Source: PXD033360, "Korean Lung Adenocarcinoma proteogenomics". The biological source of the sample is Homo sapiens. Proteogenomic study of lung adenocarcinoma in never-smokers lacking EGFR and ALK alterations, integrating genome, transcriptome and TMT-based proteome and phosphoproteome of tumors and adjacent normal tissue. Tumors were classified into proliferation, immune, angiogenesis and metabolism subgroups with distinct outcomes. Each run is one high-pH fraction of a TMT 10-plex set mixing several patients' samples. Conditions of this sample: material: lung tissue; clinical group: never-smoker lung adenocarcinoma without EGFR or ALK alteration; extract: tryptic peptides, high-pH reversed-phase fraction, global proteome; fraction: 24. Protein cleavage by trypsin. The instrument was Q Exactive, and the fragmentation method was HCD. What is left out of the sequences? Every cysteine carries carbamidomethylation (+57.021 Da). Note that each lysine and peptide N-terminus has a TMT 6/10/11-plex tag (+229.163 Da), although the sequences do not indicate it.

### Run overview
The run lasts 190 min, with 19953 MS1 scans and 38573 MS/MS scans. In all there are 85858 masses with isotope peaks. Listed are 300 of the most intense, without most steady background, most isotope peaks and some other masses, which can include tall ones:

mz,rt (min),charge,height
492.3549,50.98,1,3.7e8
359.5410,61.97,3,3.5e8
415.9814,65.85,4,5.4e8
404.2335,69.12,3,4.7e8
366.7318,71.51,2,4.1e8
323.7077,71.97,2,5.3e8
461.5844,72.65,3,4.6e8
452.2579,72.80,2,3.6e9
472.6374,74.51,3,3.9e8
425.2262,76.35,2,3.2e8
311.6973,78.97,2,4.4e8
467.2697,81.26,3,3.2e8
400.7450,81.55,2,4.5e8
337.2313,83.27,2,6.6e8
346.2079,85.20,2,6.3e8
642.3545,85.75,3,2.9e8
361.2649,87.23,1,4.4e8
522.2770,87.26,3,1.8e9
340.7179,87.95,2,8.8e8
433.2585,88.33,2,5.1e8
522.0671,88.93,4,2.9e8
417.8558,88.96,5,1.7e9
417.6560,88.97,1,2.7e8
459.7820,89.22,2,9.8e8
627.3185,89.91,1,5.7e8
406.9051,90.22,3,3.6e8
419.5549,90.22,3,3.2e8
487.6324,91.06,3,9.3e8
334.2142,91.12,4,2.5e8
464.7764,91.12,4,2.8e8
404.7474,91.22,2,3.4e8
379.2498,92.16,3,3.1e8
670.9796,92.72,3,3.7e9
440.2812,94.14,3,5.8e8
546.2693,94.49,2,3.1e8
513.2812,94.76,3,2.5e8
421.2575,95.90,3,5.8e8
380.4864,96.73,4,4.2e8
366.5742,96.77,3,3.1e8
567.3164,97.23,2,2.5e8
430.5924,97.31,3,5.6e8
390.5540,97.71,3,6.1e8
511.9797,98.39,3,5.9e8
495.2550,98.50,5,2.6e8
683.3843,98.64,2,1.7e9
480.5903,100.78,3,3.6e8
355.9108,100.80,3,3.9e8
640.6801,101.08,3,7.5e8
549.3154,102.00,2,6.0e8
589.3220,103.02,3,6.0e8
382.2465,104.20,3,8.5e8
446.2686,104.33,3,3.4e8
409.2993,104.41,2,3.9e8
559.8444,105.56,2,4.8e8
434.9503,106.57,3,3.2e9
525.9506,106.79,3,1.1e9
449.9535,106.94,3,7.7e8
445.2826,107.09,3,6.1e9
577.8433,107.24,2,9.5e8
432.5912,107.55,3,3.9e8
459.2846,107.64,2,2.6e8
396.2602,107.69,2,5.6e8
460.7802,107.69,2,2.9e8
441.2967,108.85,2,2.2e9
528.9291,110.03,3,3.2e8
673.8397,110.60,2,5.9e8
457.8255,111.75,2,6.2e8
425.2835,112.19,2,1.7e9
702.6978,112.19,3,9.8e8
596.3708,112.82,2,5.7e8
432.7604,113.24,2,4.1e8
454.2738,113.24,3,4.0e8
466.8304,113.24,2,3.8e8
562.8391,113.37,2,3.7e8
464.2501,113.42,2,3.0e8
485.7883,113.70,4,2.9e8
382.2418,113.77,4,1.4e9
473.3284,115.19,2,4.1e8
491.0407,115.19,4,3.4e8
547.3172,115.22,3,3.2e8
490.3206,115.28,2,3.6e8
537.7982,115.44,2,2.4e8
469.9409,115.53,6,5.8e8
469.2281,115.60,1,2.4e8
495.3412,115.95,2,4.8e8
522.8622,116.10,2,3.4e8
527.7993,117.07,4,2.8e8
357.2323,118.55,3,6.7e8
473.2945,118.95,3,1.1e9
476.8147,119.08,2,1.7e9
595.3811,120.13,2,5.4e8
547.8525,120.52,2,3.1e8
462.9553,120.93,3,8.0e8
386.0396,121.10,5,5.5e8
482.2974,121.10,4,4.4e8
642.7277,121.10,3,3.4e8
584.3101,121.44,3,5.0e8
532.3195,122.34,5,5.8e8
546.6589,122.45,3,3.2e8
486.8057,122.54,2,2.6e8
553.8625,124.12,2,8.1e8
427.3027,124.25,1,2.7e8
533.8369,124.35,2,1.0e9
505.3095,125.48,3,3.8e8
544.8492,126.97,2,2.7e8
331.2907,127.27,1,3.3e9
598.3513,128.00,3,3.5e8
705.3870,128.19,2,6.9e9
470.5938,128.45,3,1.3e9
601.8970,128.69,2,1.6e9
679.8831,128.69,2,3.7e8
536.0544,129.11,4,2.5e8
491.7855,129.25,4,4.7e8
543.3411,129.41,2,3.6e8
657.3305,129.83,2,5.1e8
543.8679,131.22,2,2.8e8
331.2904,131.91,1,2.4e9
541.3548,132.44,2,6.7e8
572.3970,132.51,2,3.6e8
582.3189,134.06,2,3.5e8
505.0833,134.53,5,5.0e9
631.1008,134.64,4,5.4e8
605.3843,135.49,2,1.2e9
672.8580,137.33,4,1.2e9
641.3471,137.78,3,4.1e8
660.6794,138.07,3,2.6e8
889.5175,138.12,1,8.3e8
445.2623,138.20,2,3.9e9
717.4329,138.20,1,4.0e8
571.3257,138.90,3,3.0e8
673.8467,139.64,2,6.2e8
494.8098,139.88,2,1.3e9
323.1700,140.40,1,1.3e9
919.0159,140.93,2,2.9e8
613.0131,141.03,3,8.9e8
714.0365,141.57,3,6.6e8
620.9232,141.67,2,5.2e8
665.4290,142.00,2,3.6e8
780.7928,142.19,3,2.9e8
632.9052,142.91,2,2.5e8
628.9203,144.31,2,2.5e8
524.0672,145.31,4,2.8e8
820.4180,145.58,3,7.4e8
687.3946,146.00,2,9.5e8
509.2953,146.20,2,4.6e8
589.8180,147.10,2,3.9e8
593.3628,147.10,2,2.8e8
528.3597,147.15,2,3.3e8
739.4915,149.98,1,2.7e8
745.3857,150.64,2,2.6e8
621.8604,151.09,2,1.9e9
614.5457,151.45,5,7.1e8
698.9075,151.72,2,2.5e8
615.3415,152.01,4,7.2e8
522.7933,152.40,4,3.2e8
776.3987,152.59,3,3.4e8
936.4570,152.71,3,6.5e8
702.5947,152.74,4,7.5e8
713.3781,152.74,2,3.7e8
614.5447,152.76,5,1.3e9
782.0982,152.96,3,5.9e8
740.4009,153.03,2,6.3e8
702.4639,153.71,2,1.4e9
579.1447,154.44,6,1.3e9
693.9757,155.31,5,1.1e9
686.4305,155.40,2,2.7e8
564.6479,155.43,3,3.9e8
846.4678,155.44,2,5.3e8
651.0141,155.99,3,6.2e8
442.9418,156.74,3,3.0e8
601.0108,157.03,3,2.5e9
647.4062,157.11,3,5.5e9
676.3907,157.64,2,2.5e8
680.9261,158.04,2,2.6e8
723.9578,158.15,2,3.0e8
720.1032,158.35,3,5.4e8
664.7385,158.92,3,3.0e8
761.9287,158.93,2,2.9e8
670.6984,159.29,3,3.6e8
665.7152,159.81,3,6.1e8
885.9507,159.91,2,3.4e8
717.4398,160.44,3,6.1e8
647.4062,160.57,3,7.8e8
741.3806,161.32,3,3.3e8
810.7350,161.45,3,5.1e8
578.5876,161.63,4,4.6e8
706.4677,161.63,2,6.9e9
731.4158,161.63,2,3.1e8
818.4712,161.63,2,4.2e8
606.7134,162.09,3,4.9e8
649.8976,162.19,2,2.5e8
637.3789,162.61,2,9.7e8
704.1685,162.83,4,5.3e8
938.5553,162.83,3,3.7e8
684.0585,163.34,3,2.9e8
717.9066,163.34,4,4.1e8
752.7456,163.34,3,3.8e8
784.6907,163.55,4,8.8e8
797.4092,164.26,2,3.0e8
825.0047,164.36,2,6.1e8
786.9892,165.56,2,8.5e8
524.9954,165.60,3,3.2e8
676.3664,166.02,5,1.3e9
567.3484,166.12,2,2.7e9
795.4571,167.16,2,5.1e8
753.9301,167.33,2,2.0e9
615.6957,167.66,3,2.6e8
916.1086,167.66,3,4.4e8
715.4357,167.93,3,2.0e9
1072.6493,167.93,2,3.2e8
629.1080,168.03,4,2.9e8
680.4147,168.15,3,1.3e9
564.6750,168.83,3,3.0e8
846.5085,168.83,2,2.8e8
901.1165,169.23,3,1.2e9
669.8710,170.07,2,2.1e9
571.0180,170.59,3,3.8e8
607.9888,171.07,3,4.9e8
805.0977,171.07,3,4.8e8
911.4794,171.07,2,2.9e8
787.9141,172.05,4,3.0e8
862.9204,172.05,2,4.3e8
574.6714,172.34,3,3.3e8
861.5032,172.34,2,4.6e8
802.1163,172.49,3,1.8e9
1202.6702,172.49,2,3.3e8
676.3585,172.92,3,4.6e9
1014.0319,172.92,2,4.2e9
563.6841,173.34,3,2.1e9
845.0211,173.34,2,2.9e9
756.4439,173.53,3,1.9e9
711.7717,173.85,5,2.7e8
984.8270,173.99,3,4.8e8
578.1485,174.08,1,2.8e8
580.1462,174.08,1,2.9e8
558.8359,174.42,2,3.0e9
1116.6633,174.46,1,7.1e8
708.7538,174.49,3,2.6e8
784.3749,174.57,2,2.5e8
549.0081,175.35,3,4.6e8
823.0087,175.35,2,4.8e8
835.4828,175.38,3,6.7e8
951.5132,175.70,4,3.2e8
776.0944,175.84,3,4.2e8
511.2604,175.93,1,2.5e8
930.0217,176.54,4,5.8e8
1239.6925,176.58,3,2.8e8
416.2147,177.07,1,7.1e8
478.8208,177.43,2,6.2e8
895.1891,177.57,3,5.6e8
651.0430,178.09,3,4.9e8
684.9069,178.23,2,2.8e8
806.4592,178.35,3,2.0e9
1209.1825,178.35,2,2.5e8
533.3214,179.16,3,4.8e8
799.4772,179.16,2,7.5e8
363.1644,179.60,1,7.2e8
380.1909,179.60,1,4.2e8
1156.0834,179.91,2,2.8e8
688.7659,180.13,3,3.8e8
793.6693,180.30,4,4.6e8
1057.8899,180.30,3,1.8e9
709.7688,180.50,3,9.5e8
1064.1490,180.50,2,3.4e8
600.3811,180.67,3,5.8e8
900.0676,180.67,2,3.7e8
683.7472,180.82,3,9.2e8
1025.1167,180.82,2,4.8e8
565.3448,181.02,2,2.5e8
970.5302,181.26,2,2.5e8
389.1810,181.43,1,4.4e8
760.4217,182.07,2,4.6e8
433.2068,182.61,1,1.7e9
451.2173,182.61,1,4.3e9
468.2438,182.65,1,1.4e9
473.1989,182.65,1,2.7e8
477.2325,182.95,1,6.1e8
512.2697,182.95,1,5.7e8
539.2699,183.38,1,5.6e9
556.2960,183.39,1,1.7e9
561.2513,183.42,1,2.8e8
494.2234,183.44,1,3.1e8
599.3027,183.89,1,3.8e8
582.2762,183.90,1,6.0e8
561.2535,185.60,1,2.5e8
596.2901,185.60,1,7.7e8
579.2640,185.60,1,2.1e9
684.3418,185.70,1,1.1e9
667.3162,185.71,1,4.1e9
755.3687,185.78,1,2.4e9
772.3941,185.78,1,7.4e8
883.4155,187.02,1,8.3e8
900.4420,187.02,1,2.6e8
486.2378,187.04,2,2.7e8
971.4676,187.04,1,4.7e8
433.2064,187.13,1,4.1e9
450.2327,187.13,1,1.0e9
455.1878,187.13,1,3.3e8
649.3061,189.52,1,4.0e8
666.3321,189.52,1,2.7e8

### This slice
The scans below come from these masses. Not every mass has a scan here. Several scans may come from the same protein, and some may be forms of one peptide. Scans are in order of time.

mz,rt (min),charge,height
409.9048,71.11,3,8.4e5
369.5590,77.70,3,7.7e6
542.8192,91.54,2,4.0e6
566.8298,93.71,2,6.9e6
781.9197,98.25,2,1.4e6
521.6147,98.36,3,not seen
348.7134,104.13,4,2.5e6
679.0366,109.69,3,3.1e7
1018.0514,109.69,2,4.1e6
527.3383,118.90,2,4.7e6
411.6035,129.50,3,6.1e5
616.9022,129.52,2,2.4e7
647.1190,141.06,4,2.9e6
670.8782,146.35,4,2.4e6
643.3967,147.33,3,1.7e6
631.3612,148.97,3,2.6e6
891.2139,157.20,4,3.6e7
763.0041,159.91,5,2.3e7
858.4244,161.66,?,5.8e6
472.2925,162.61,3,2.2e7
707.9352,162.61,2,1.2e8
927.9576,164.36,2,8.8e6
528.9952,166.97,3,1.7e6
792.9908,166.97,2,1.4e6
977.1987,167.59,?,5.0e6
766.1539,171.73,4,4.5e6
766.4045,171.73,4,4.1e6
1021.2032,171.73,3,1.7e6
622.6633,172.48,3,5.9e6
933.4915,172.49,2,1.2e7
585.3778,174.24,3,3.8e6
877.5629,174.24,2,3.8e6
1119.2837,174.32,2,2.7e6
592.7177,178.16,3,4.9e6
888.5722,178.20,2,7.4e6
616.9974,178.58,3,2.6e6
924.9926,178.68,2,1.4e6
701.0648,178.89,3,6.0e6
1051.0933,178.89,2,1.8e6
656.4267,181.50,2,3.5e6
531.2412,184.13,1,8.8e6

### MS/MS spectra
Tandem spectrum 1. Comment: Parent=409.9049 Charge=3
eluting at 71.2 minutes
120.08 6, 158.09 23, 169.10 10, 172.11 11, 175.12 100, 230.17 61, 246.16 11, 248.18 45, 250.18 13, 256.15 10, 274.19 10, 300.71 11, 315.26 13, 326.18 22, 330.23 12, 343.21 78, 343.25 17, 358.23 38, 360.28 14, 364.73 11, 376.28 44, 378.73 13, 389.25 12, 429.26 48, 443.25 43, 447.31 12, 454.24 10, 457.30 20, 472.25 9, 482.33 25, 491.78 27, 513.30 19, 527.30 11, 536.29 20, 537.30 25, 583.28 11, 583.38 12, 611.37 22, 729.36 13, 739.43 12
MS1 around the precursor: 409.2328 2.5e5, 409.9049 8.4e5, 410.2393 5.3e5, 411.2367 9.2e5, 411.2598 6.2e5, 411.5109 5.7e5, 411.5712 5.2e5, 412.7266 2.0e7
Peak assignments: y1-NH3 (158.09), int PA (169.10), y3²⁺ (172.11), y1 (175.12), cleaved tag (230.17), y2 (246.16), b2²⁺ (250.18), a1 (315.26), y3-NH3 (326.18), y3 (343.21), b1 (343.25), b4²⁺ (378.73), b5²⁺ (443.25), y4-H2O (454.24), y4 (472.25), b2-NH3 (482.33), b6²⁺ (491.78), b7²⁺ (527.30), y5-NH3 (583.28), b3-NH3 (611.37), y6 (729.36), b4-NH3 (739.43)
Best hit: IREQEPAR - almost certain, 99%

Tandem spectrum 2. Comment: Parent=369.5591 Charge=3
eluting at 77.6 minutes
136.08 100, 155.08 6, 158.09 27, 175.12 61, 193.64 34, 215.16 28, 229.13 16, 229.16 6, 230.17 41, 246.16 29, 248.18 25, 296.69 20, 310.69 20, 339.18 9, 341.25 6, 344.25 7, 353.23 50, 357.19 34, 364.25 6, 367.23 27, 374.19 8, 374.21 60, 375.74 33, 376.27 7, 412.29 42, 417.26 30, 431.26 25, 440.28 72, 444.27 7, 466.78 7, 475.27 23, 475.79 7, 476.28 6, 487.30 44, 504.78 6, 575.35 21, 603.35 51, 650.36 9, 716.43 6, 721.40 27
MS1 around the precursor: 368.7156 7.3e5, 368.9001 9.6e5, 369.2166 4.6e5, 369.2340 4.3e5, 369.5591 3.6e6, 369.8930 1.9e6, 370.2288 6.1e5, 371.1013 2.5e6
Peak assignments: imm. Y (136.08), y1-NH3 (158.09), y1 (175.12), b1²⁺ (193.64), y2-NH3 (229.13), b2²⁺ (229.16), cleaved tag (230.17), y2 (246.16), b3²⁺ (310.69), y3-NH3 (357.19), b4²⁺ (367.23), y3 (374.21), b5²⁺ (431.26), b2-NH3 (440.28), b6²⁺ (466.78), y4 (487.30), b3-NH3 (603.35), y5 (650.36), b4-NH3 (716.43), y6 (721.40)
Best hit: RAYLQAR - almost certain, 99%

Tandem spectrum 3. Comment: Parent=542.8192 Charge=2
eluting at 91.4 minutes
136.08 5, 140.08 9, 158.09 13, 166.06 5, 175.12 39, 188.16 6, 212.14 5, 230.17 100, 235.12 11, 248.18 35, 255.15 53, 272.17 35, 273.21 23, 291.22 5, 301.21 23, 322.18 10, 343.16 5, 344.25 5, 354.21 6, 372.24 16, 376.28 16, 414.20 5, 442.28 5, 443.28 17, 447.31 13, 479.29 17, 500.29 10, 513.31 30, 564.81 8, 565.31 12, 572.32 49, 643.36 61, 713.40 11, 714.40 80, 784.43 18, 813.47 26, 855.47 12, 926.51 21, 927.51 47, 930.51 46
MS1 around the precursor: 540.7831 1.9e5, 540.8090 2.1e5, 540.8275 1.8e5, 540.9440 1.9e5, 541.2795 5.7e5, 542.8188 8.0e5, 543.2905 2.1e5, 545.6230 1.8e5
Peak assignments: y1-NH3 (158.09), y1 (175.12), cleaved tag (230.17), y2-NH3 (255.15), y2 (272.17), a1 (273.21), b1 (301.21), int AAEA (343.16), a2 (344.25), y3-NH3 (354.21), b2 (372.24), y4 (442.28), b3 (443.28), y5 (513.31), b4 (572.32), b5 (643.36), y7 (713.40), b6 (714.40), y8 (784.43), b7 (813.47)
Best hit: AAAEAAVPR - almost certain, 99%

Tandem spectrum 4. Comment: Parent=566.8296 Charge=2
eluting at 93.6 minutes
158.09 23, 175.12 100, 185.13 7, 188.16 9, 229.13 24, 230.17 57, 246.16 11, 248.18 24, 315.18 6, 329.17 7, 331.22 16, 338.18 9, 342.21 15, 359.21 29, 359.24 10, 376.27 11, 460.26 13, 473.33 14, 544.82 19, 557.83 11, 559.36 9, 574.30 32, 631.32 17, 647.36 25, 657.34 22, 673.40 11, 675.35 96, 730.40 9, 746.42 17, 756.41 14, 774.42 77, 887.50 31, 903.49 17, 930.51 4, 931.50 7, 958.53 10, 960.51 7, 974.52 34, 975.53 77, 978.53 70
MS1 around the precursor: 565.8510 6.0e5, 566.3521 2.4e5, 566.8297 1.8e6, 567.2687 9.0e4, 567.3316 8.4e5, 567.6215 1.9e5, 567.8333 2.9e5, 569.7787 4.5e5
Peak assignments: y1-NH3 (158.09), y1 (175.12), int LA (185.13), y2-NH3 (229.13), cleaved tag (230.17), y2 (246.16), a1 (331.22), y3-NH3 (342.21), b1 (359.21), y3 (359.24), b2 (460.26), precursor-H2O²⁺ (557.83), y5 (559.36), b3 (574.30), a4 (647.36), b4-H2O (657.34), y6 (673.40), b4 (675.35), a5 (746.42), b5-H2O (756.41), b5 (774.42), b6 (887.50), b7 (958.53)
Best hit: ETNTVLAR - almost certain, 99%

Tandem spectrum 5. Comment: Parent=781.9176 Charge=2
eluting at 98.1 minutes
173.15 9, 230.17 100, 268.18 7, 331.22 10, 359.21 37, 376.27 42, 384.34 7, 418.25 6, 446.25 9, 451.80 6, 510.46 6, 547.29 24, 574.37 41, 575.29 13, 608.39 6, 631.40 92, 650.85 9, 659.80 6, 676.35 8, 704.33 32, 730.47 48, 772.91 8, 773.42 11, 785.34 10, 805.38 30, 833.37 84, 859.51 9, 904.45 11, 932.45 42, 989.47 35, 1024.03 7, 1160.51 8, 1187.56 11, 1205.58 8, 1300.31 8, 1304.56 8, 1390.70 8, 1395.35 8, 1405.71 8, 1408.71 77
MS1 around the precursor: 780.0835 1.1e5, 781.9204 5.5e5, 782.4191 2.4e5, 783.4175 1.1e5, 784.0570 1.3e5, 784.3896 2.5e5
Peak assignments: cleaved tag (230.17), a1 (331.22), b1 (359.21), y1 (376.27), a2 (418.25), b2 (446.25), a3 (547.29), y3 (574.37), b3 (575.29), y4 (631.40), b4 (704.33), y5 (730.47), precursor-H2O²⁺ (772.91), precursor-H2O²⁺ M+1 (773.42), a5 (805.38), b5 (833.37), y6 (859.51), b6 (932.45), b7 (989.47), b9 (1187.56)
Best hit: ESEEEVGPTK - almost certain, 99%

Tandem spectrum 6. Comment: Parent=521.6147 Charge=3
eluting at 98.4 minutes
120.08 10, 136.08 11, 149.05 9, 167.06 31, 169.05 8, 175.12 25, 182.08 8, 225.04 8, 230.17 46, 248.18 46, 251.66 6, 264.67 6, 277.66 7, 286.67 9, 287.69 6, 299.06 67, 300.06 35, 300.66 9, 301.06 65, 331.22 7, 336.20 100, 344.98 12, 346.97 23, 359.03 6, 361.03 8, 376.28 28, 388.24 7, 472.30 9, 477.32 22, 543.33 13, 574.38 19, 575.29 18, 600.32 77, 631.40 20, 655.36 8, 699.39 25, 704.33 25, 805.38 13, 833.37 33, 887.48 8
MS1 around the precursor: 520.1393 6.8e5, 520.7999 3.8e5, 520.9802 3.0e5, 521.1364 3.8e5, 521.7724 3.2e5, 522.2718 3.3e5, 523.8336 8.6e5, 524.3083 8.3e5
The same neutral mass as scan 5, in a different charge state and at about the same time. Shared peaks include scan 5's b3, b4, b5, y1, y3 and y4.
Peak assignments: cleaved tag (230.17), y3²⁺ (287.69), a1 (331.22), y1 (376.28), y2 (477.32), y3 (574.38), b3 (575.29), y4 (631.40), b4 (704.33), a5 (805.38), b5 (833.37)
Best hit: ESEEEVGPTK - almost certain, 99%

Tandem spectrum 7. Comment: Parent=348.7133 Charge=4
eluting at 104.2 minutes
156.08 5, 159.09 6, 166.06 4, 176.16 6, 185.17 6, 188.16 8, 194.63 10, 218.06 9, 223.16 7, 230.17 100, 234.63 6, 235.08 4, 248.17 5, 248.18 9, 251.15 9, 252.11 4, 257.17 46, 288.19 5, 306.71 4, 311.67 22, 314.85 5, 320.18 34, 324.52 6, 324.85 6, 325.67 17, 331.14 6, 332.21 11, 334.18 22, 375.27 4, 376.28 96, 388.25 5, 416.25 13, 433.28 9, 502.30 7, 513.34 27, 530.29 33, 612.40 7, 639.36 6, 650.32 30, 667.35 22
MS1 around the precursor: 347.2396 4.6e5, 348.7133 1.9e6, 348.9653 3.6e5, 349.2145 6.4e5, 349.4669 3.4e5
Peak assignments: imm. W (159.09), int HL-CO (223.16), cleaved tag (230.17), int HL (251.15), int NH (252.11), y2²⁺ (257.17), y5³⁺ (288.19), y3²⁺ (306.71), b3-NH3²⁺ (325.67), b3²⁺ (334.18), y1 (376.28), a1 (388.25), b1 (416.25), a2 (502.30), y2 (513.34), b2 (530.29), y3 (612.40), a3 (639.36), b3-NH3 (650.32), b3 (667.35)
Best hit: WNHLVHK - almost certain, 99%

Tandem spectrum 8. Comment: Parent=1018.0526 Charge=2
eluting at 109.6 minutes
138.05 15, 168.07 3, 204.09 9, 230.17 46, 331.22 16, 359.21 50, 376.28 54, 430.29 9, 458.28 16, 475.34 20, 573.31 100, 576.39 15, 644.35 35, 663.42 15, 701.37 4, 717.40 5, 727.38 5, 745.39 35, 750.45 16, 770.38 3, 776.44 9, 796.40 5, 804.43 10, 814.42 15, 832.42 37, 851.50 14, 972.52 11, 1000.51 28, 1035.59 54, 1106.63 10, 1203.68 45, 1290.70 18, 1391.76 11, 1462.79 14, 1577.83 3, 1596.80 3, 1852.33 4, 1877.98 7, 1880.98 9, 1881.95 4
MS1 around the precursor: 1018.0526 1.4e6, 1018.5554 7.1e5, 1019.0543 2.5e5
Peak assignments: cleaved tag (230.17), a1 (331.22), b1 (359.21), y1 (376.28), a2 (430.29), b2 (458.28), y2 (475.34), b3 (573.31), y3 (576.39), b4 (644.35), y4 (663.42), a5 (717.40), b5-H2O (727.38), b5 (745.39), y5 (750.45), a6 (804.43), b6-H2O (814.42), b6 (832.42), y6 (851.50), a8 (972.52), b8 (1000.51), y8 (1035.59), y9 (1106.63), y10 (1203.68), y11 (1290.70), y12 (1391.76), y13 (1462.79), y14 (1577.83)
Best hit: EVDATSPAPSTSSTVK - almost certain, 99%

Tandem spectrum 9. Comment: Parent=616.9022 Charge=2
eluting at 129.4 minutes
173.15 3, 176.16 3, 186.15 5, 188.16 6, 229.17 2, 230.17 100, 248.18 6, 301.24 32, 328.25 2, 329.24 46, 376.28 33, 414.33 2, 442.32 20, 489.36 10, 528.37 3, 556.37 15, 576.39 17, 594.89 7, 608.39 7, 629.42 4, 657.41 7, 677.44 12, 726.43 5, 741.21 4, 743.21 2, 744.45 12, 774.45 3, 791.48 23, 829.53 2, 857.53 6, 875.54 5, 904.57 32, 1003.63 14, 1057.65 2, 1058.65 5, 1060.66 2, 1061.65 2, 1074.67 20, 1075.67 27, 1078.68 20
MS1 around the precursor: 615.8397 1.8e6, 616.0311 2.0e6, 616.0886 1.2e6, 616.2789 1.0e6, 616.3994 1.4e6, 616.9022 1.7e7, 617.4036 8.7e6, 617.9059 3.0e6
Peak assignments: cleaved tag (230.17), a1 (301.24), b1 (329.24), y1 (376.28), a2 (414.33), b2 (442.32), y2 (489.36), a3 (528.37), b3 (556.37), y3 (576.39), precursor-NH3²⁺ (608.39), a4 (629.42), b4 (657.41), y4 (677.44), b5-H2O (726.43), b5 (744.45), y5-NH3 (774.45), y5 (791.48), a6 (829.53), b6 (857.53), y6 (904.57)
Best hit: VLNTSLK - almost certain, 99%

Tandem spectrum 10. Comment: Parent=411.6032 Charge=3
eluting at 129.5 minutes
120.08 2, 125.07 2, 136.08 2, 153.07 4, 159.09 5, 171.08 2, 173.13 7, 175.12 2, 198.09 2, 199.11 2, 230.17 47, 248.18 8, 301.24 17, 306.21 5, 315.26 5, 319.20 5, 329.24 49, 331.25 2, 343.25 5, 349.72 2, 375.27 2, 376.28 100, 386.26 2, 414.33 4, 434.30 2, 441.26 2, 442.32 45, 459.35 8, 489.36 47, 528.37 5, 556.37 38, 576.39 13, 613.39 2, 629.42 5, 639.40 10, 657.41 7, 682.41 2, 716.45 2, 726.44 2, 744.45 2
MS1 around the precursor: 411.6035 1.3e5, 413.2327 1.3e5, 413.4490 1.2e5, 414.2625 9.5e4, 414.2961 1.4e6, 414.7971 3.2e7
The same neutral mass as scan 9, at another charge and at about the same time. Recurring here: that scan's b1, b2, b3, b4, b5, y1, y2 and y3.
Peak assignments: cleaved tag (230.17), a1 (301.24), b1 (329.24), y1 (376.28), a2 (414.33), b2 (442.32), y2 (489.36), a3 (528.37), b3 (556.37), y3 (576.39), a4 (629.42), b4-H2O (639.40), b4 (657.41), a5 (716.45), b5-H2O (726.44), b5 (744.45)
Best hit: VLNTSLK - almost certain, 99%

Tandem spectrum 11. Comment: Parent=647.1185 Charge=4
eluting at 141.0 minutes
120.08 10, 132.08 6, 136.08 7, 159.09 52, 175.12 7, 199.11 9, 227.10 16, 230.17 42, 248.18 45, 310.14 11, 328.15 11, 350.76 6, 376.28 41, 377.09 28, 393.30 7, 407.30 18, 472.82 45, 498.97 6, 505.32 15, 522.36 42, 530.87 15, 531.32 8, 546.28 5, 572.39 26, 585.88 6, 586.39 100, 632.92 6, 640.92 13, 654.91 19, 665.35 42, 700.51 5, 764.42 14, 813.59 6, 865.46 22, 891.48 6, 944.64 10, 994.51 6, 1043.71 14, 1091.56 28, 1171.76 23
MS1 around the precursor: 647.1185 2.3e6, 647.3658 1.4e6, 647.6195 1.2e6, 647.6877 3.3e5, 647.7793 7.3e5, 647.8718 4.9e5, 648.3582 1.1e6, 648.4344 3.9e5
Peak assignments: imm. W (159.09), int PE-CO (199.11), int PE (227.10), cleaved tag (230.17), int PET-H2O (310.14), int PET (328.15), b2²⁺ (350.76), y1 (376.28), b3²⁺ (407.30), b4²⁺ (472.82), b8³⁺ (498.97), y2 (505.32), b5²⁺ (522.36), b9³⁺ (531.32), y7²⁺ (546.28), b6²⁺ (586.39), b7²⁺ (654.91), y3 (665.35), b2 (700.51), y4 (764.42), b3 (813.59), y5 (865.46), b4 (944.64), y6 (994.51), b5 (1043.71), y7 (1091.56), b6 (1171.76)
Best hit: KLIMVQHWPETVCEK - almost certain, 99%

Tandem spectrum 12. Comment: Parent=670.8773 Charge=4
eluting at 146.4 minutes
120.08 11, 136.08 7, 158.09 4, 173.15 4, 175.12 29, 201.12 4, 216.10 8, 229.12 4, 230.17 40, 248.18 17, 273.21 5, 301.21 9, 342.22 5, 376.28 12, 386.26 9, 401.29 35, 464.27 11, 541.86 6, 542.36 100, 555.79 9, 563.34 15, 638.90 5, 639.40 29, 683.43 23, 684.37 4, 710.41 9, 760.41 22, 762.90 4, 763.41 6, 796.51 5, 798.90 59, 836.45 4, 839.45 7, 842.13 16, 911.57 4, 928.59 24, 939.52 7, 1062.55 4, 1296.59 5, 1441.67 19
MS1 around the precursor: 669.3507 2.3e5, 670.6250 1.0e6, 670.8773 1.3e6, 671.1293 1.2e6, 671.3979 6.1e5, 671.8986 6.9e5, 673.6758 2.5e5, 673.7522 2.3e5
Peak assignments: imm. F (120.08), imm. Y (136.08), y1-NH3 (158.09), y1 (175.12), int ID-CO (201.12), int QS (216.10), int ID (229.12), cleaved tag (230.17), a1 (273.21), b1 (301.21), y3 (401.29), b2 (464.27), y7²⁺ (542.36), b7²⁺ (555.79), b3 (563.34), int DPKI (683.43), b14³⁺ (684.37), b4 (710.41), b16³⁺ (760.41), int PKIDL (796.51), b12²⁺ (798.90), b5 (839.45)
Best hit: AYVFERDQSVGDPKIDLIR with an M+1 precursor - almost certain, 99%

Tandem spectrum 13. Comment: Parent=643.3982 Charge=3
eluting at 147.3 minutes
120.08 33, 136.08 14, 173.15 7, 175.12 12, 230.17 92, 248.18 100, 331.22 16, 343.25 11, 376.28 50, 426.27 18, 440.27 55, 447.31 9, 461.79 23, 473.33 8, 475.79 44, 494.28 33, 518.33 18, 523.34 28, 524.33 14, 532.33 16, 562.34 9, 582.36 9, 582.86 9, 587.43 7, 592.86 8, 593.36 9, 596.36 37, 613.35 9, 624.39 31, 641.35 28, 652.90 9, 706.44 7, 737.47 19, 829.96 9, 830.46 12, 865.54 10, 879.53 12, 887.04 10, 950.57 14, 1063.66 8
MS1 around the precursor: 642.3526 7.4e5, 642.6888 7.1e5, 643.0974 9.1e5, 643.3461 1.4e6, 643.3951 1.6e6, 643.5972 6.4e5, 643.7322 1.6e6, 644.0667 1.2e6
Peak assignments: imm. F (120.08), imm. Y (136.08), cleaved tag (230.17), y1 (376.28), int AIQL (426.27), b3²⁺ (440.27), b4²⁺ (475.79), y2 (523.34), b5²⁺ (532.33), b1 (587.43), b6²⁺ (596.36), y3 (624.39), b7²⁺ (652.90), y4 (737.47), y5 (865.54), b3 (879.53), b4 (950.57), b5 (1063.66)
Best hit: KYEAIQLTFK - almost certain, 99%

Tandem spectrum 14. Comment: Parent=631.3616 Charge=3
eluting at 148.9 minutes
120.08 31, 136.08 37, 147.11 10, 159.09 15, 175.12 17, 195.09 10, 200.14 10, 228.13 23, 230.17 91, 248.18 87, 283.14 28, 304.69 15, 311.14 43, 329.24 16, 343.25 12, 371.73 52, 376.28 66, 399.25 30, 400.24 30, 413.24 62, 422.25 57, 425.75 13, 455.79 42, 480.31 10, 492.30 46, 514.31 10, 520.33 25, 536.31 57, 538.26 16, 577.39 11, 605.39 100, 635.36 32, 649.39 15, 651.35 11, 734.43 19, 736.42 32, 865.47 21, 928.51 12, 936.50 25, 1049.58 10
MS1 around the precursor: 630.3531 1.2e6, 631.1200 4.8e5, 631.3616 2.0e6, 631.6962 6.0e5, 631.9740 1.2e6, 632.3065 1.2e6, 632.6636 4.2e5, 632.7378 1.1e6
Peak assignments: imm. Y (136.08), cleaved tag (230.17), b1 (329.24), b4²⁺ (371.73), y1 (376.28), b5-H2O²⁺ (413.24), b5²⁺ (422.25), b2 (492.30), b7²⁺ (514.31), y2 (536.31), a3 (577.39), b3 (605.39), y3 (649.39), y4 (736.42), y5 (865.47), y6 (936.50), y7 (1049.58)
Best hit: VYLHTLAESICK - almost certain, 99%

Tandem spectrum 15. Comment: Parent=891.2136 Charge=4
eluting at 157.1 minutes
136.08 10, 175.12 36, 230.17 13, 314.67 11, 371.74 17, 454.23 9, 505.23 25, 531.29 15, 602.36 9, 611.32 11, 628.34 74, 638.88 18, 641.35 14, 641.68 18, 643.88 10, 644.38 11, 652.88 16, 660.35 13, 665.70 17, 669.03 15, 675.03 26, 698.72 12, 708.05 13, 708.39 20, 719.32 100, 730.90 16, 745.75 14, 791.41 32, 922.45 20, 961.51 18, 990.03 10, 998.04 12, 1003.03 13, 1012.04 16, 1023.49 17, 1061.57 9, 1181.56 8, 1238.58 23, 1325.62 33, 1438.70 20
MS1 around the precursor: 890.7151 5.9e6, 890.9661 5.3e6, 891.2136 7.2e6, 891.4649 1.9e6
Peak assignments: imm. Y (136.08), y1 (175.12), cleaved tag (230.17), y6²⁺ (314.67), int PGIAD (454.23), b2 (505.23), y5 (531.29), y6-NH3 (611.32), y6 (628.34), b12³⁺ (641.35), b12³⁺ M+1 (641.68), b13³⁺ (675.03), b14³⁺ (708.05), b14³⁺ M+1 (708.39), b4 (719.32), b8²⁺ (730.90), b15³⁺ (745.75), y7 (791.41), b12²⁺ (961.51), b13-H2O²⁺ (1003.03), b13²⁺ (1012.04), b14²⁺ (1061.57)
Best hit: CDVDIRKDLYANTVLSGGSTM(ox)YPGIADR - highly likely, 90%

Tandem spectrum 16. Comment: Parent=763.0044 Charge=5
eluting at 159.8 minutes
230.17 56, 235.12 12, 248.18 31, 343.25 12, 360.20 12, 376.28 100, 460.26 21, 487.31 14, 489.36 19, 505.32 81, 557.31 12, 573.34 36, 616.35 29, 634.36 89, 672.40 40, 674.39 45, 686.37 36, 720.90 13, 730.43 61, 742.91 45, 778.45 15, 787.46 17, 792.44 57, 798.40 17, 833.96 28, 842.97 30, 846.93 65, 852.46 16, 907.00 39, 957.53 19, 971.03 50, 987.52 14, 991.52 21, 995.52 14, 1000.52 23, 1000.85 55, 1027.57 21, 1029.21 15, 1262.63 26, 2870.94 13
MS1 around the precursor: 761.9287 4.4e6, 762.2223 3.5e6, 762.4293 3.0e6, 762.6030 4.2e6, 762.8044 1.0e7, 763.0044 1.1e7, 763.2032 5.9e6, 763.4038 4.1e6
Peak assignments: cleaved tag (230.17), int PH (235.12), y1 (376.28), b2 (460.26), y2-H2O (487.31), y2 (505.32), b3 (573.34), y3-H2O (616.35), y3 (634.36), b4 (674.39), b10²⁺ (686.37), b11²⁺ (742.91), b12²⁺ (792.44), b13-H2O²⁺ (833.96), b13²⁺ (842.97), b14²⁺ (907.00), b15²⁺ (971.03), b7 (987.52), b16²⁺ (1027.57), y9 (1262.63)
Best hit: ETLTPSELRDLVTQQLPHLM(ox)PSNCGLEEK with an M+1 precursor - more likely than not, 80%; alternatively ETLTPSELRDLVTQQLP(ox)HLMPSNCGLEEK with an M+1 precursor - less likely, 15%

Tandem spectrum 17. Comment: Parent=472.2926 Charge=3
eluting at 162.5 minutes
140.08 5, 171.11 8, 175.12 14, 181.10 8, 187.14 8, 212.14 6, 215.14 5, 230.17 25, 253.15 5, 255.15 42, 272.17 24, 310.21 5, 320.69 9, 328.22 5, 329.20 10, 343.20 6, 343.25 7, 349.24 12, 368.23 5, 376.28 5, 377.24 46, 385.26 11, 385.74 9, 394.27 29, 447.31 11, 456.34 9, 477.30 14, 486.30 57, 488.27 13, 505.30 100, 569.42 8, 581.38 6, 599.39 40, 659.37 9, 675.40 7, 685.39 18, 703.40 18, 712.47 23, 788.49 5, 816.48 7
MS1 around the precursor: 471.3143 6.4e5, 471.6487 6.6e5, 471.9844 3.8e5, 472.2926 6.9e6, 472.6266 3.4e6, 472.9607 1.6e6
Peak assignments: y1 (175.12), int TL-CO (187.14), int TL (215.14), cleaved tag (230.17), y2-NH3 (255.15), y2 (272.17), int TLL-H2O (310.21), int TLL (328.22), a1 (349.24), y3-NH3 (368.23), b1 (377.24), y3 (385.26), a2 (477.30), y4 (486.30), b2-NH3 (488.27), b2 (505.30), y5-H2O (581.38), y5 (599.39), a4 (675.40), b4-H2O (685.39), b4 (703.40), y6 (712.47), a5 (788.49), b5 (816.48)
Best hit: FQPTLLTLPR - almost certain, 99%

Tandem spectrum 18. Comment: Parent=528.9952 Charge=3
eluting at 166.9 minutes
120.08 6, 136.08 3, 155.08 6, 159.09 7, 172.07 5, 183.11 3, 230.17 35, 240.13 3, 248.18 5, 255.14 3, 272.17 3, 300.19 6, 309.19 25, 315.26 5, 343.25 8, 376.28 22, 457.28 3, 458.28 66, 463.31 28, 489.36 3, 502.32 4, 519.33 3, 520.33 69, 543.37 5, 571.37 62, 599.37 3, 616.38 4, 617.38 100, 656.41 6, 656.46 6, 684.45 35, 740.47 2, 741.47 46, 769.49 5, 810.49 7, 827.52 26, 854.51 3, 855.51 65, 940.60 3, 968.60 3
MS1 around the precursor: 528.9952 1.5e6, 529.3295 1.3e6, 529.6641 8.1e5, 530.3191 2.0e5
Peak assignments: int PG (155.08), int GN (172.07), cleaved tag (230.17), y4-H2O²⁺ (300.19), y4²⁺ (309.19), a1 (315.26), b1 (343.25), y1 (376.28), b2 (458.28), y2 (463.31), y3-H2O (502.32), y3 (520.33), a3 (543.37), b3 (571.37), y4-H2O (599.37), y4 (617.38), a4 (656.46), b4 (684.45), b5 (741.47), a6 (827.52), b6 (855.51), a7 (940.60), b7 (968.60)
Best hit: LDLLGNLPGSK - almost certain, 99%

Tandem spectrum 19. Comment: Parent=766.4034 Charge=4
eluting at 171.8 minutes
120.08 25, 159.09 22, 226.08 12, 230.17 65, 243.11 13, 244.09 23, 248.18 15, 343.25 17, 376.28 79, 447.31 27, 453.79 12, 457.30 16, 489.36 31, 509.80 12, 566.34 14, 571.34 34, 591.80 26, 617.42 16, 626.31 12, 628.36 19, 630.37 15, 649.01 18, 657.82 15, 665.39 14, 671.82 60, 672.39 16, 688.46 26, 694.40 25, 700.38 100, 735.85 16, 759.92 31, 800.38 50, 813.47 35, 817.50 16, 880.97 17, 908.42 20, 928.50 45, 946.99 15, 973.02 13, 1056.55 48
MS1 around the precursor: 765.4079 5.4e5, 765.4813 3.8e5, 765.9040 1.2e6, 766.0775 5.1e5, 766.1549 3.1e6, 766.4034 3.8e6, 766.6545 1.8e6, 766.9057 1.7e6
Peak assignments: int NE-H2O (226.08), cleaved tag (230.17), int NQ (243.11), int NE (244.09), b1 (343.25), y1 (376.28), b2 (457.30), y6²⁺ (509.80), y7²⁺ (566.34), b3 (571.34), y8²⁺ (630.37), a4 (672.39), y9²⁺ (694.40), b4 (700.38), y10²⁺ (759.92), b5 (813.47), y12²⁺ (880.97), b6 (928.50), b7 (1056.55)
Best hit: INNEIDQLMNQMQQIETQQRK with an M+2 precursor - more likely than not, 75%; alternatively INNEIDQLMN(deam)QMQQIETQQRK with an M+1 precursor - less likely, 20%; alternatively INNEIDQLMNQ(deam)MQQIETQQRK with an M+1 precursor - less likely, 5%

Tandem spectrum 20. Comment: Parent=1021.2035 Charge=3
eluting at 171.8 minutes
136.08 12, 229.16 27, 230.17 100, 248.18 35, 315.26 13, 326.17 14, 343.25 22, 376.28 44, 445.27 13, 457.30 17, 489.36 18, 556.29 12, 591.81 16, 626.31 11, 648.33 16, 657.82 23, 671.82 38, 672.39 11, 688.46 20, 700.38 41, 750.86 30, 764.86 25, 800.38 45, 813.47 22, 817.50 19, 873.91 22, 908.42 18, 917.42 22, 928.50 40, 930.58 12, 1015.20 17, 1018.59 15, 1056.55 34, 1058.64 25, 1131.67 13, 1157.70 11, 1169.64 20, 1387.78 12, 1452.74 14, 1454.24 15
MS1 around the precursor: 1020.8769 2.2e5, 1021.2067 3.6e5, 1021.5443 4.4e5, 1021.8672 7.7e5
Peak assignments: cleaved tag (230.17), a1 (315.26), b1 (343.25), y1 (376.28), y5²⁺ (445.27), b2 (457.30), a4 (672.39), b4 (700.38), b5 (813.47), b6 (928.50), precursor-NH3³⁺ (1015.20), y6 (1018.59), b7 (1056.55), y7 (1131.67), b8 (1169.64), y9 (1387.78)
Best hit: INNEIDQLMNQMQQIETQQRK with an M+1 precursor - highly likely, 95%

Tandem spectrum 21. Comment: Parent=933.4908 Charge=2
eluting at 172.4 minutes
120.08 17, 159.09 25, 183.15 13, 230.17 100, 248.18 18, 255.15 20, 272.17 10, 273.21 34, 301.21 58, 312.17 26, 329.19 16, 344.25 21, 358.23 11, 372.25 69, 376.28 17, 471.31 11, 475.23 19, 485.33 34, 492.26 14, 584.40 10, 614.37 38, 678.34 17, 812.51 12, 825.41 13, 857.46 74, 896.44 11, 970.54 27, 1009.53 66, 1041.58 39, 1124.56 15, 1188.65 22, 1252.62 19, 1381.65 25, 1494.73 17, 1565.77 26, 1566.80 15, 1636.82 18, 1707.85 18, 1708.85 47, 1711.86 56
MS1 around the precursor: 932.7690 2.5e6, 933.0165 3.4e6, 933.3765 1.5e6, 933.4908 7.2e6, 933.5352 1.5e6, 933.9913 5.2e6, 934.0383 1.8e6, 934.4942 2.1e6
Peak assignments: imm. F (120.08), imm. W (159.09), cleaved tag (230.17), y2-NH3 (255.15), y2 (272.17), a1 (273.21), b1 (301.21), y3-NH3 (312.17), y3 (329.19), a2 (344.25), b2 (372.25), y4-NH3 (475.23), b3 (485.33), y4 (492.26), b4 (614.37), y5 (678.34), y6 (825.41), b6 (857.46), y7 (896.44), b7 (970.54), y8 (1009.53), b8 (1041.58), y9 (1124.56), b9 (1188.65), y10 (1252.62), y11 (1381.65), y12 (1494.73), y13 (1565.77)
Best hit: AALEQDLAFWYGPR - almost certain, 99%

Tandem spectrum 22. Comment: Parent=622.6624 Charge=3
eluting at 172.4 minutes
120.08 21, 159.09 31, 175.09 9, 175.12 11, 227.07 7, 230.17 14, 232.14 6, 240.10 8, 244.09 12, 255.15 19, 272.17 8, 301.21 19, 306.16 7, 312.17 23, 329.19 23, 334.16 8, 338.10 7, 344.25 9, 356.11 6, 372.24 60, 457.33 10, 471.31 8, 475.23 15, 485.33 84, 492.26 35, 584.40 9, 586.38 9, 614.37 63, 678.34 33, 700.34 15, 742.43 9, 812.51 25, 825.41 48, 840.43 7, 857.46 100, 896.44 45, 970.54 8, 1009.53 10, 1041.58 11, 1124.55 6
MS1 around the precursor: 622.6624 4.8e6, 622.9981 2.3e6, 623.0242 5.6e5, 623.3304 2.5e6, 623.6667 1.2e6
Same neutral mass as scan 21, at another charge and at about the same time. The peaks in common include scan 21's y2, y3, y4, y5, y6, y7, y8 and y9.
Peak assignments: imm. F (120.08), imm. W (159.09), y1 (175.12), cleaved tag (230.17), int QD (244.09), y2-NH3 (255.15), y2 (272.17), b1 (301.21), int FW-CO (306.16), y3-NH3 (312.17), y3 (329.19), int FW (334.16), a2 (344.25), b2 (372.24), a3 (457.33), y4-NH3 (475.23), b3 (485.33), y4 (492.26), a4 (586.38), b4 (614.37), y5 (678.34), b5 (742.43), y6 (825.41), b6-NH3 (840.43), b6 (857.46), y7 (896.44), b7 (970.54), y8 (1009.53), b8 (1041.58), y9 (1124.55)
Best hit: AALEQDLAFWYGPR - almost certain, 99%

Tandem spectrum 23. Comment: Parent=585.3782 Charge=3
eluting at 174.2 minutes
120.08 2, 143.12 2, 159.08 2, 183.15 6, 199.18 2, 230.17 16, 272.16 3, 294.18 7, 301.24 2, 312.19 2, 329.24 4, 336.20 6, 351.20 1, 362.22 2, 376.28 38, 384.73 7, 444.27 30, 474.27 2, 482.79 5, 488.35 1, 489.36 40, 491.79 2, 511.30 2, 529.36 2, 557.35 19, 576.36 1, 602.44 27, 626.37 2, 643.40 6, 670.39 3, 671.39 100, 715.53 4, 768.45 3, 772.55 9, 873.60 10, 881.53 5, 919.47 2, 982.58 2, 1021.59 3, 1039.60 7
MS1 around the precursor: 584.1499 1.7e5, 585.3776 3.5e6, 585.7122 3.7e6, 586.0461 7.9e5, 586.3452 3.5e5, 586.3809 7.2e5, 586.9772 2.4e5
Peak assignments: int TG (159.08), cleaved tag (230.17), int LTG (272.16), int PLT-H2O (294.18), a1 (301.24), int PLT (312.19), b1 (329.24), y1 (376.28), b2 (444.27), y2 (489.36), a3 (529.36), b3 (557.35), y3 (602.44), a4 (643.40), b4 (671.39), y4 (715.53), b5 (768.45), y5 (772.55), y6 (873.60), b6 (881.53), b7 (982.58), b8-H2O (1021.59), b8 (1039.60)
Best hit: VDINPLTGIILK - almost certain, 99%

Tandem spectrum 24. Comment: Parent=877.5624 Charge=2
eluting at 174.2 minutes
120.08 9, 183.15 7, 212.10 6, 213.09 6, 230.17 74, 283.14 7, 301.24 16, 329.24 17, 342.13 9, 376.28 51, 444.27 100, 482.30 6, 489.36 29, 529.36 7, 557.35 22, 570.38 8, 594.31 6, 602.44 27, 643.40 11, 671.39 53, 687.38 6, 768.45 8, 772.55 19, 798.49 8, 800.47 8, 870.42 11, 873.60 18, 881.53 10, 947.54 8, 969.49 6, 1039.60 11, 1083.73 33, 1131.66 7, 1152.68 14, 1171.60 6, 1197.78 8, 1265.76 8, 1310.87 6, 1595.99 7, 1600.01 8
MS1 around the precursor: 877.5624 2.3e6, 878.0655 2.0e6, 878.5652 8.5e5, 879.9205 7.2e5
The same neutral mass as scan 23, in a different charge state and at about the same time. The peaks in common include scan 23's b5, b6, b8, y1, y2, y3, y5 and y6.
Peak assignments: int NP (212.10), cleaved tag (230.17), a1 (301.24), b1 (329.24), y1 (376.28), b2 (444.27), int PLTGI (482.30), y2 (489.36), a3 (529.36), b3 (557.35), y3 (602.44), a4 (643.40), b4 (671.39), b5 (768.45), y5 (772.55), y6 (873.60), b6 (881.53), b8 (1039.60), y8 (1083.73), b9 (1152.68), y9 (1197.78), b10 (1265.76), y10 (1310.87)
Best hit: VDINPLTGIILK - almost certain, 99%

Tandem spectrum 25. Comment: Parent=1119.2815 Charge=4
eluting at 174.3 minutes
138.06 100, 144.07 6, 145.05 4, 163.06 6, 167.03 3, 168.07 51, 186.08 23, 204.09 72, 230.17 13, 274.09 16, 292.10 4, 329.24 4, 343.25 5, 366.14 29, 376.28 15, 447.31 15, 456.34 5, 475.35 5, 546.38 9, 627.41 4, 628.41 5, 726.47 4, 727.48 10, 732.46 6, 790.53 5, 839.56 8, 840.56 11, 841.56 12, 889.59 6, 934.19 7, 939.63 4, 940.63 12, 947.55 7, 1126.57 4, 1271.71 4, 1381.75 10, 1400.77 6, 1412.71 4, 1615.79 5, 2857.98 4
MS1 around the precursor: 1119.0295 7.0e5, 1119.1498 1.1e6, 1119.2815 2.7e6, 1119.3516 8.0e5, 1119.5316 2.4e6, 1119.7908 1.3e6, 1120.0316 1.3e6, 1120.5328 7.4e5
Peak assignments: none
Best hit: unassigned

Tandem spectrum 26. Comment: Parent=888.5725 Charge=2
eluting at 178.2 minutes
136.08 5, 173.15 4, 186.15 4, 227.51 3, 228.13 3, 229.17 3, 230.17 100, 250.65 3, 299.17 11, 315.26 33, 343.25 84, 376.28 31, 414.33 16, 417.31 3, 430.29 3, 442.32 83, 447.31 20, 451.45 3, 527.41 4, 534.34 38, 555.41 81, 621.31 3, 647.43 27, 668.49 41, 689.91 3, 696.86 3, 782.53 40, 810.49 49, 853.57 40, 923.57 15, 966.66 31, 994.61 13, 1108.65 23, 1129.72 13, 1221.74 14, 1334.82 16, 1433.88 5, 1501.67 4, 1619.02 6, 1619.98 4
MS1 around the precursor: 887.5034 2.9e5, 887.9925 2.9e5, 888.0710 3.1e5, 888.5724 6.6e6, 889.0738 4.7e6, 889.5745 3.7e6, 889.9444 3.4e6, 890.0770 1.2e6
Peak assignments: imm. Y (136.08), int LN (228.13), cleaved tag (230.17), int LNA (299.17), a1 (315.26), b1 (343.25), y1 (376.28), a2 (414.33), y2-NH3 (430.29), b2 (442.32), y2 (447.31), a3 (527.41), y3 (534.34), b3 (555.41), y4 (647.43), b4 (668.49), b5 (782.53), y5 (810.49), b6 (853.57), y6 (923.57), b7 (966.66), y7 (994.61), y8 (1108.65), b8 (1129.72), y9 (1221.74), y10 (1334.82), y11 (1433.88)
Best hit: LVLLNAIYLSAK - almost certain, 99%

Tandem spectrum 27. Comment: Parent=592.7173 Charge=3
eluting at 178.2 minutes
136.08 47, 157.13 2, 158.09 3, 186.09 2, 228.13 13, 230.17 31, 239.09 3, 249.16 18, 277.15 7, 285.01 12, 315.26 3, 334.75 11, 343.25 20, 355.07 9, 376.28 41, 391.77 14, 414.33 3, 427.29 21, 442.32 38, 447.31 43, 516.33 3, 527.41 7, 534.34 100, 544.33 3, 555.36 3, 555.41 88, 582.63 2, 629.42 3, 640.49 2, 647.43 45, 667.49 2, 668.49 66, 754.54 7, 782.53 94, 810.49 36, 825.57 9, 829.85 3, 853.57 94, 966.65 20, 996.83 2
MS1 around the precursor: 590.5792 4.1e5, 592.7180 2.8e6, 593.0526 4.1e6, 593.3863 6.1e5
The same neutral mass as scan 26, in a different charge state and at about the same time. The peaks in common include that scan's b5, b6, b7, y1, y2, y3, y4 and y5.
Peak assignments: imm. Y (136.08), int NA-CO (158.09), int NA (186.09), int LN (228.13), cleaved tag (230.17), int IY-CO (249.16), int IY (277.15), a1 (315.26), b1 (343.25), y1 (376.28), a2 (414.33), b2 (442.32), y2 (447.31), y3-H2O (516.33), a3 (527.41), y3 (534.34), b3 (555.41), y4-H2O (629.42), a4 (640.49), y4 (647.43), b4 (668.49), a5 (754.54), b5 (782.53), y5 (810.49), a6 (825.57), b6 (853.57), b7 (966.65)
Best hit: LVLLNAIYLSAK - almost certain, 99%

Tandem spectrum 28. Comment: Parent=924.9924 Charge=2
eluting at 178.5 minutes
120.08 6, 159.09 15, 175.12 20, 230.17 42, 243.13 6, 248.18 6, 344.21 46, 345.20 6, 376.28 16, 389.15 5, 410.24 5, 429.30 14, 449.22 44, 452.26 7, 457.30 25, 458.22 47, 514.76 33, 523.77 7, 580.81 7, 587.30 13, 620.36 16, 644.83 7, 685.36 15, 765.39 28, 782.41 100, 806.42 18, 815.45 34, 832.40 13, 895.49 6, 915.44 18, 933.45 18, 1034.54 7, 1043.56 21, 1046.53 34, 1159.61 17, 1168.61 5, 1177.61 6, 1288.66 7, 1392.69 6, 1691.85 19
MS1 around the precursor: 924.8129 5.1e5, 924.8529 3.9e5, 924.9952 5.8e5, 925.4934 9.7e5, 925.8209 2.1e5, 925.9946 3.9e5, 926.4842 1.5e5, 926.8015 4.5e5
Peak assignments: imm. W (159.09), y1 (175.12), cleaved tag (230.17), b1 (344.21), a2 (429.30), b2 (457.30), b3 (620.36), b5 (806.42), y7 (815.45), b7 (1034.54), y9 (1043.56), y12 (1392.69)
Best hit: NLYADIDAAWQALR - highly likely, 90%

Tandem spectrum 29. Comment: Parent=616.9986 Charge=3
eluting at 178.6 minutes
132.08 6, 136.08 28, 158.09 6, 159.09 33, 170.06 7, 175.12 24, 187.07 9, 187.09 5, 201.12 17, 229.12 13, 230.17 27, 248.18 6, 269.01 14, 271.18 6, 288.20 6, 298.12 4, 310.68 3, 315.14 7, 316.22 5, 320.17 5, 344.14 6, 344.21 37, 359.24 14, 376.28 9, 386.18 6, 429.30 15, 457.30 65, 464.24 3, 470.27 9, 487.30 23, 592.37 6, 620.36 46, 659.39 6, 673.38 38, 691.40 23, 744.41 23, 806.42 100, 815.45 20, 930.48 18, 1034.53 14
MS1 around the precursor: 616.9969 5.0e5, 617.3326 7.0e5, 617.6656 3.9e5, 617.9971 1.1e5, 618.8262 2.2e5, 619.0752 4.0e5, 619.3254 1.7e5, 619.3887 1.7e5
The same neutral mass as scan 28, at another charge and at about the same time. Shared peaks include that scan's b1, b2, b3, b5, b7, y1 and y7.
Peak assignments: imm. Y (136.08), y1-NH3 (158.09), imm. W (159.09), y1 (175.12), int AD (187.07), int DI-CO (201.12), int DI (229.12), cleaved tag (230.17), y2-NH3 (271.18), y2 (288.20), int WQ (315.14), a1 (316.22), int DID (344.14), b1 (344.21), y3 (359.24), int AWQ (386.18), a2 (429.30), b2 (457.30), y4-NH3 (470.27), y4 (487.30), a3 (592.37), b3 (620.36), y5 (673.38), b4 (691.40), y6 (744.41), b5 (806.42), y7 (815.45), y8 (930.48), b7 (1034.53)
Best hit: NLYADIDAAWQALR - almost certain, 99%

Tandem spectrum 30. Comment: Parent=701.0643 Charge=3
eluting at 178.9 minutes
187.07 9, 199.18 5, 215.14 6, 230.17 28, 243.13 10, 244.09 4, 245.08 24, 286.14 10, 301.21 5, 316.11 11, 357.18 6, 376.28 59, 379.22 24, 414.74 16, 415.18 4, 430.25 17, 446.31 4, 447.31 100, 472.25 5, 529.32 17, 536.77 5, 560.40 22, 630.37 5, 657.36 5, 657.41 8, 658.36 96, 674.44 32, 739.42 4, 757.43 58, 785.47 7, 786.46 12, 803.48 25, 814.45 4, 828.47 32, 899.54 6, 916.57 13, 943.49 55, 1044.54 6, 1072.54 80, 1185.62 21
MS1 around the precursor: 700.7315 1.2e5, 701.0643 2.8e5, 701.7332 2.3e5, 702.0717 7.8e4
Peak assignments: int AD (187.07), int EL-CO (215.14), cleaved tag (230.17), int EL (243.13), int EN (244.09), int DE (245.08), int VAD (286.14), b1 (301.21), int ADE (316.11), int LEN (357.18), y1 (376.28), int EVAD (415.18), b2 (430.25), y2 (447.31), b3 (529.32), y3 (560.40), a4 (630.37), y4-NH3 (657.41), b4 (658.36), y4 (674.44), b5-H2O (739.42), b5 (757.43), y5-H2O (785.47), y5-NH3 (786.46), y5 (803.48), b6 (828.47), y6-NH3 (899.54), y6 (916.57), b7 (943.49), a8 (1044.54), b8 (1072.54), b9 (1185.62)
Best hit: AEVEVADELLENLAK - almost certain, 99%

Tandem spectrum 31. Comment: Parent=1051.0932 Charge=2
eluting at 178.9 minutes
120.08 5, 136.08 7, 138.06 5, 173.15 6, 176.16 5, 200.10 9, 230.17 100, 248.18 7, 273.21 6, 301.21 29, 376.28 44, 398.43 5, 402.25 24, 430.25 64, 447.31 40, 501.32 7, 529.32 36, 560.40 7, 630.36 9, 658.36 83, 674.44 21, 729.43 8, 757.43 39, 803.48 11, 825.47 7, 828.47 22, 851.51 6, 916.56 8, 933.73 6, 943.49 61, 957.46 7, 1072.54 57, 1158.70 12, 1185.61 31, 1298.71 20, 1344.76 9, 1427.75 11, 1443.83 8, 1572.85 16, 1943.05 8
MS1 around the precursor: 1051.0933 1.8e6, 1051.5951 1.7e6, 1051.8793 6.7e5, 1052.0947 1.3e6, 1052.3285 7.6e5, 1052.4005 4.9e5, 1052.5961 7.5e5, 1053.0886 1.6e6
Same neutral mass as scan 30, in a different charge state and at about the same time. Shared peaks include that scan's b8, b9, y1, y2, y3, y4, y5 and y6.
Peak assignments: cleaved tag (230.17), a1 (273.21), b1 (301.21), y1 (376.28), a2 (402.25), b2 (430.25), y2 (447.31), a3 (501.32), b3 (529.32), y3 (560.40), a4 (630.36), b4 (658.36), y4 (674.44), a5 (729.43), b5 (757.43), y5 (803.48), b6 (828.47), y6 (916.56), b7 (943.49), b8 (1072.54), y8 (1158.70), b9 (1185.61), b10 (1298.71), y10 (1344.76), b11 (1427.75), y11 (1443.83)
Best hit: AEVEVADELLENLAK - almost certain, 99%

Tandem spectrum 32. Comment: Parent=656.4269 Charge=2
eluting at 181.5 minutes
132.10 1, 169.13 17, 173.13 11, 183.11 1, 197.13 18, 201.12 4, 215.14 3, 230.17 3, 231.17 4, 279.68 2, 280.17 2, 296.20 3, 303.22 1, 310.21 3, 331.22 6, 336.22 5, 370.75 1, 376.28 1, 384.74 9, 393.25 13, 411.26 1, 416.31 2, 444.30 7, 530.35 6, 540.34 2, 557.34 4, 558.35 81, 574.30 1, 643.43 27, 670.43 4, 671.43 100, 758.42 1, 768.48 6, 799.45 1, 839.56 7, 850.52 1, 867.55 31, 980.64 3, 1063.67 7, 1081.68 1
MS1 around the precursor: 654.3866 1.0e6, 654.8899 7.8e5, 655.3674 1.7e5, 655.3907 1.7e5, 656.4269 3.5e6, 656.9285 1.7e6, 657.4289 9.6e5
Peak assignments: y1 (132.10), int PV-CO (169.13), int TV-CO (173.13), int TV-H2O (183.11), int PV (197.13), int TV (201.12), int LT (215.14), cleaved tag (230.17), y2 (231.17), a1 (303.22), int IPV (310.21), b1 (331.22), int PVLT (411.26), a2 (416.31), b2 (444.30), a3 (530.35), b3-H2O (540.34), b3 (558.35), a4 (643.43), b4 (671.43), b5 (768.48), a6 (839.56), b6-NH3 (850.52), b6 (867.55), b7 (980.64), b8-H2O (1063.67), b8 (1081.68)
Best hit: TLNIPVLTVI - almost certain, 99%

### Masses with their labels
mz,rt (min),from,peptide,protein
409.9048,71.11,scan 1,IREQEPAR,MKI67
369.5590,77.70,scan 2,RAYLQAR,FASN
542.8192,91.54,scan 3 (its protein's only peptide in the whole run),AAAEAAVPR,NCKIPSD (rests on one peptide)
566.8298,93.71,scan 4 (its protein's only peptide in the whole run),ETNTVLAR,REPS1 (rests on one peptide)
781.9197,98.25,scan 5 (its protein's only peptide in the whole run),ESEEEVGPTK,HTATSF1 (rests on one peptide)
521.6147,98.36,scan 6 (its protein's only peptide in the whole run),ESEEEVGPTK,HTATSF1 (rests on one peptide)
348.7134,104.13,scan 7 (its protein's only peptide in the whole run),WNHLVHK,FADS2 (rests on one peptide)
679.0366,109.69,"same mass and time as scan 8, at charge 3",EVDATSPAPSTSSTVK,IFI16
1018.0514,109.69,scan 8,EVDATSPAPSTSSTVK,IFI16
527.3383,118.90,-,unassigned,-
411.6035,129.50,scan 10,VLNTSLK,IFI16
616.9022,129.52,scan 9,VLNTSLK,IFI16
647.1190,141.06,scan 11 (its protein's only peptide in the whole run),KLIMVQHWPETVCEK,RNASET2 (rests on one peptide)
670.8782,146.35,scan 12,AYVFERDQSVGDPKIDLIR with an M+1 precursor,SCARB2
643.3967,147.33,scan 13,KYEAIQLTFK,SMC3
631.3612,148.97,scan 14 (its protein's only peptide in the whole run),VYLHTLAESICK,GUCY1A1 (rests on one peptide)
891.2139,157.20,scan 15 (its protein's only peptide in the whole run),CDVDIRKDLYANTVLSGGSTM(ox)YPGIADR,ACTBL2 (rests on one peptide)
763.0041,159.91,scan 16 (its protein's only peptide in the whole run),ETLTPSELRDLVTQQLPHLM(ox)PSNCGLEEK with an M+1 precursor (site uncertain),S100A14 (rests on one peptide)
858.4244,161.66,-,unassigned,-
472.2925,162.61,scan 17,FQPTLLTLPR,SERPING1
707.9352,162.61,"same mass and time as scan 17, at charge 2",FQPTLLTLPR,SERPING1
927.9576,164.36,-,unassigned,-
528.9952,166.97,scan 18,LDLLGNLPGSK,MKI67
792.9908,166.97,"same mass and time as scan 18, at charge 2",LDLLGNLPGSK,MKI67
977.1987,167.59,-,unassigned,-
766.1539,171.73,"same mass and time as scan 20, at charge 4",INNEIDQLMNQMQQIETQQRK with an M+1 precursor,SMC3
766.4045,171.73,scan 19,INNEIDQLMNQMQQIETQQRK with an M+2 precursor (uncertain),SMC3
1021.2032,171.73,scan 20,INNEIDQLMNQMQQIETQQRK with an M+1 precursor,SMC3
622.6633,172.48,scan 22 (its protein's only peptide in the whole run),AALEQDLAFWYGPR,HMOX1 (rests on one peptide)
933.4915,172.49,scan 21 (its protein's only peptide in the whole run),AALEQDLAFWYGPR,HMOX1 (rests on one peptide)
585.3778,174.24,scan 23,VDINPLTGIILK,SCARB2
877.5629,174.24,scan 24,VDINPLTGIILK,SCARB2
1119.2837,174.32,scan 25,unassigned,-
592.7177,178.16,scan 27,LVLLNAIYLSAK,SERPING1
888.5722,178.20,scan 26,LVLLNAIYLSAK,SERPING1
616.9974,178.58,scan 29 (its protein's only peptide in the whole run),NLYADIDAAWQALR,ABHD17A (or a close relative) (rests on one peptide)
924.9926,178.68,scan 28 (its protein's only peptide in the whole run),NLYADIDAAWQALR,ABHD17A (or a close relative) (rests on one peptide)
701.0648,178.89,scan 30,AEVEVADELLENLAK,GET4
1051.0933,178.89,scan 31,AEVEVADELLENLAK,GET4
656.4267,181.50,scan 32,TLNIPVLTVI,SCARB2
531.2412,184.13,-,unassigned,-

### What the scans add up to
- Scans 1 and 18: 2 peptides of Proliferation marker protein Ki-67 (MKI67, P46013). These scans cover residues 115-122 and 1928-1938 of its 3256 residues.
- Scans 8, 9 and 10: 2 peptides of Gamma-interferon-inducible protein 16 (IFI16, Q16666). These scans cover residues 101-116 and 244-250 of its 785 residues.
- Scans 12, 23, 24 and 32: 3 peptides of Lysosome membrane protein 2 (SCARB2, Q14108). These scans cover residues 116-144 and 367-378 of its 478 residues.
- Scans 13, 19 and 20: 2 peptides of Structural maintenance of chromosomes protein 3 (SMC3, Q9UQE7). These scans cover residues 707-727 and 1025-1034 of its 1217 residues.
- Scans 17, 26 and 27: 2 peptides of Plasma protease C1 inhibitor (SERPING1, P05155). These scans cover residues 287-298 and 391-400 of its 500 residues.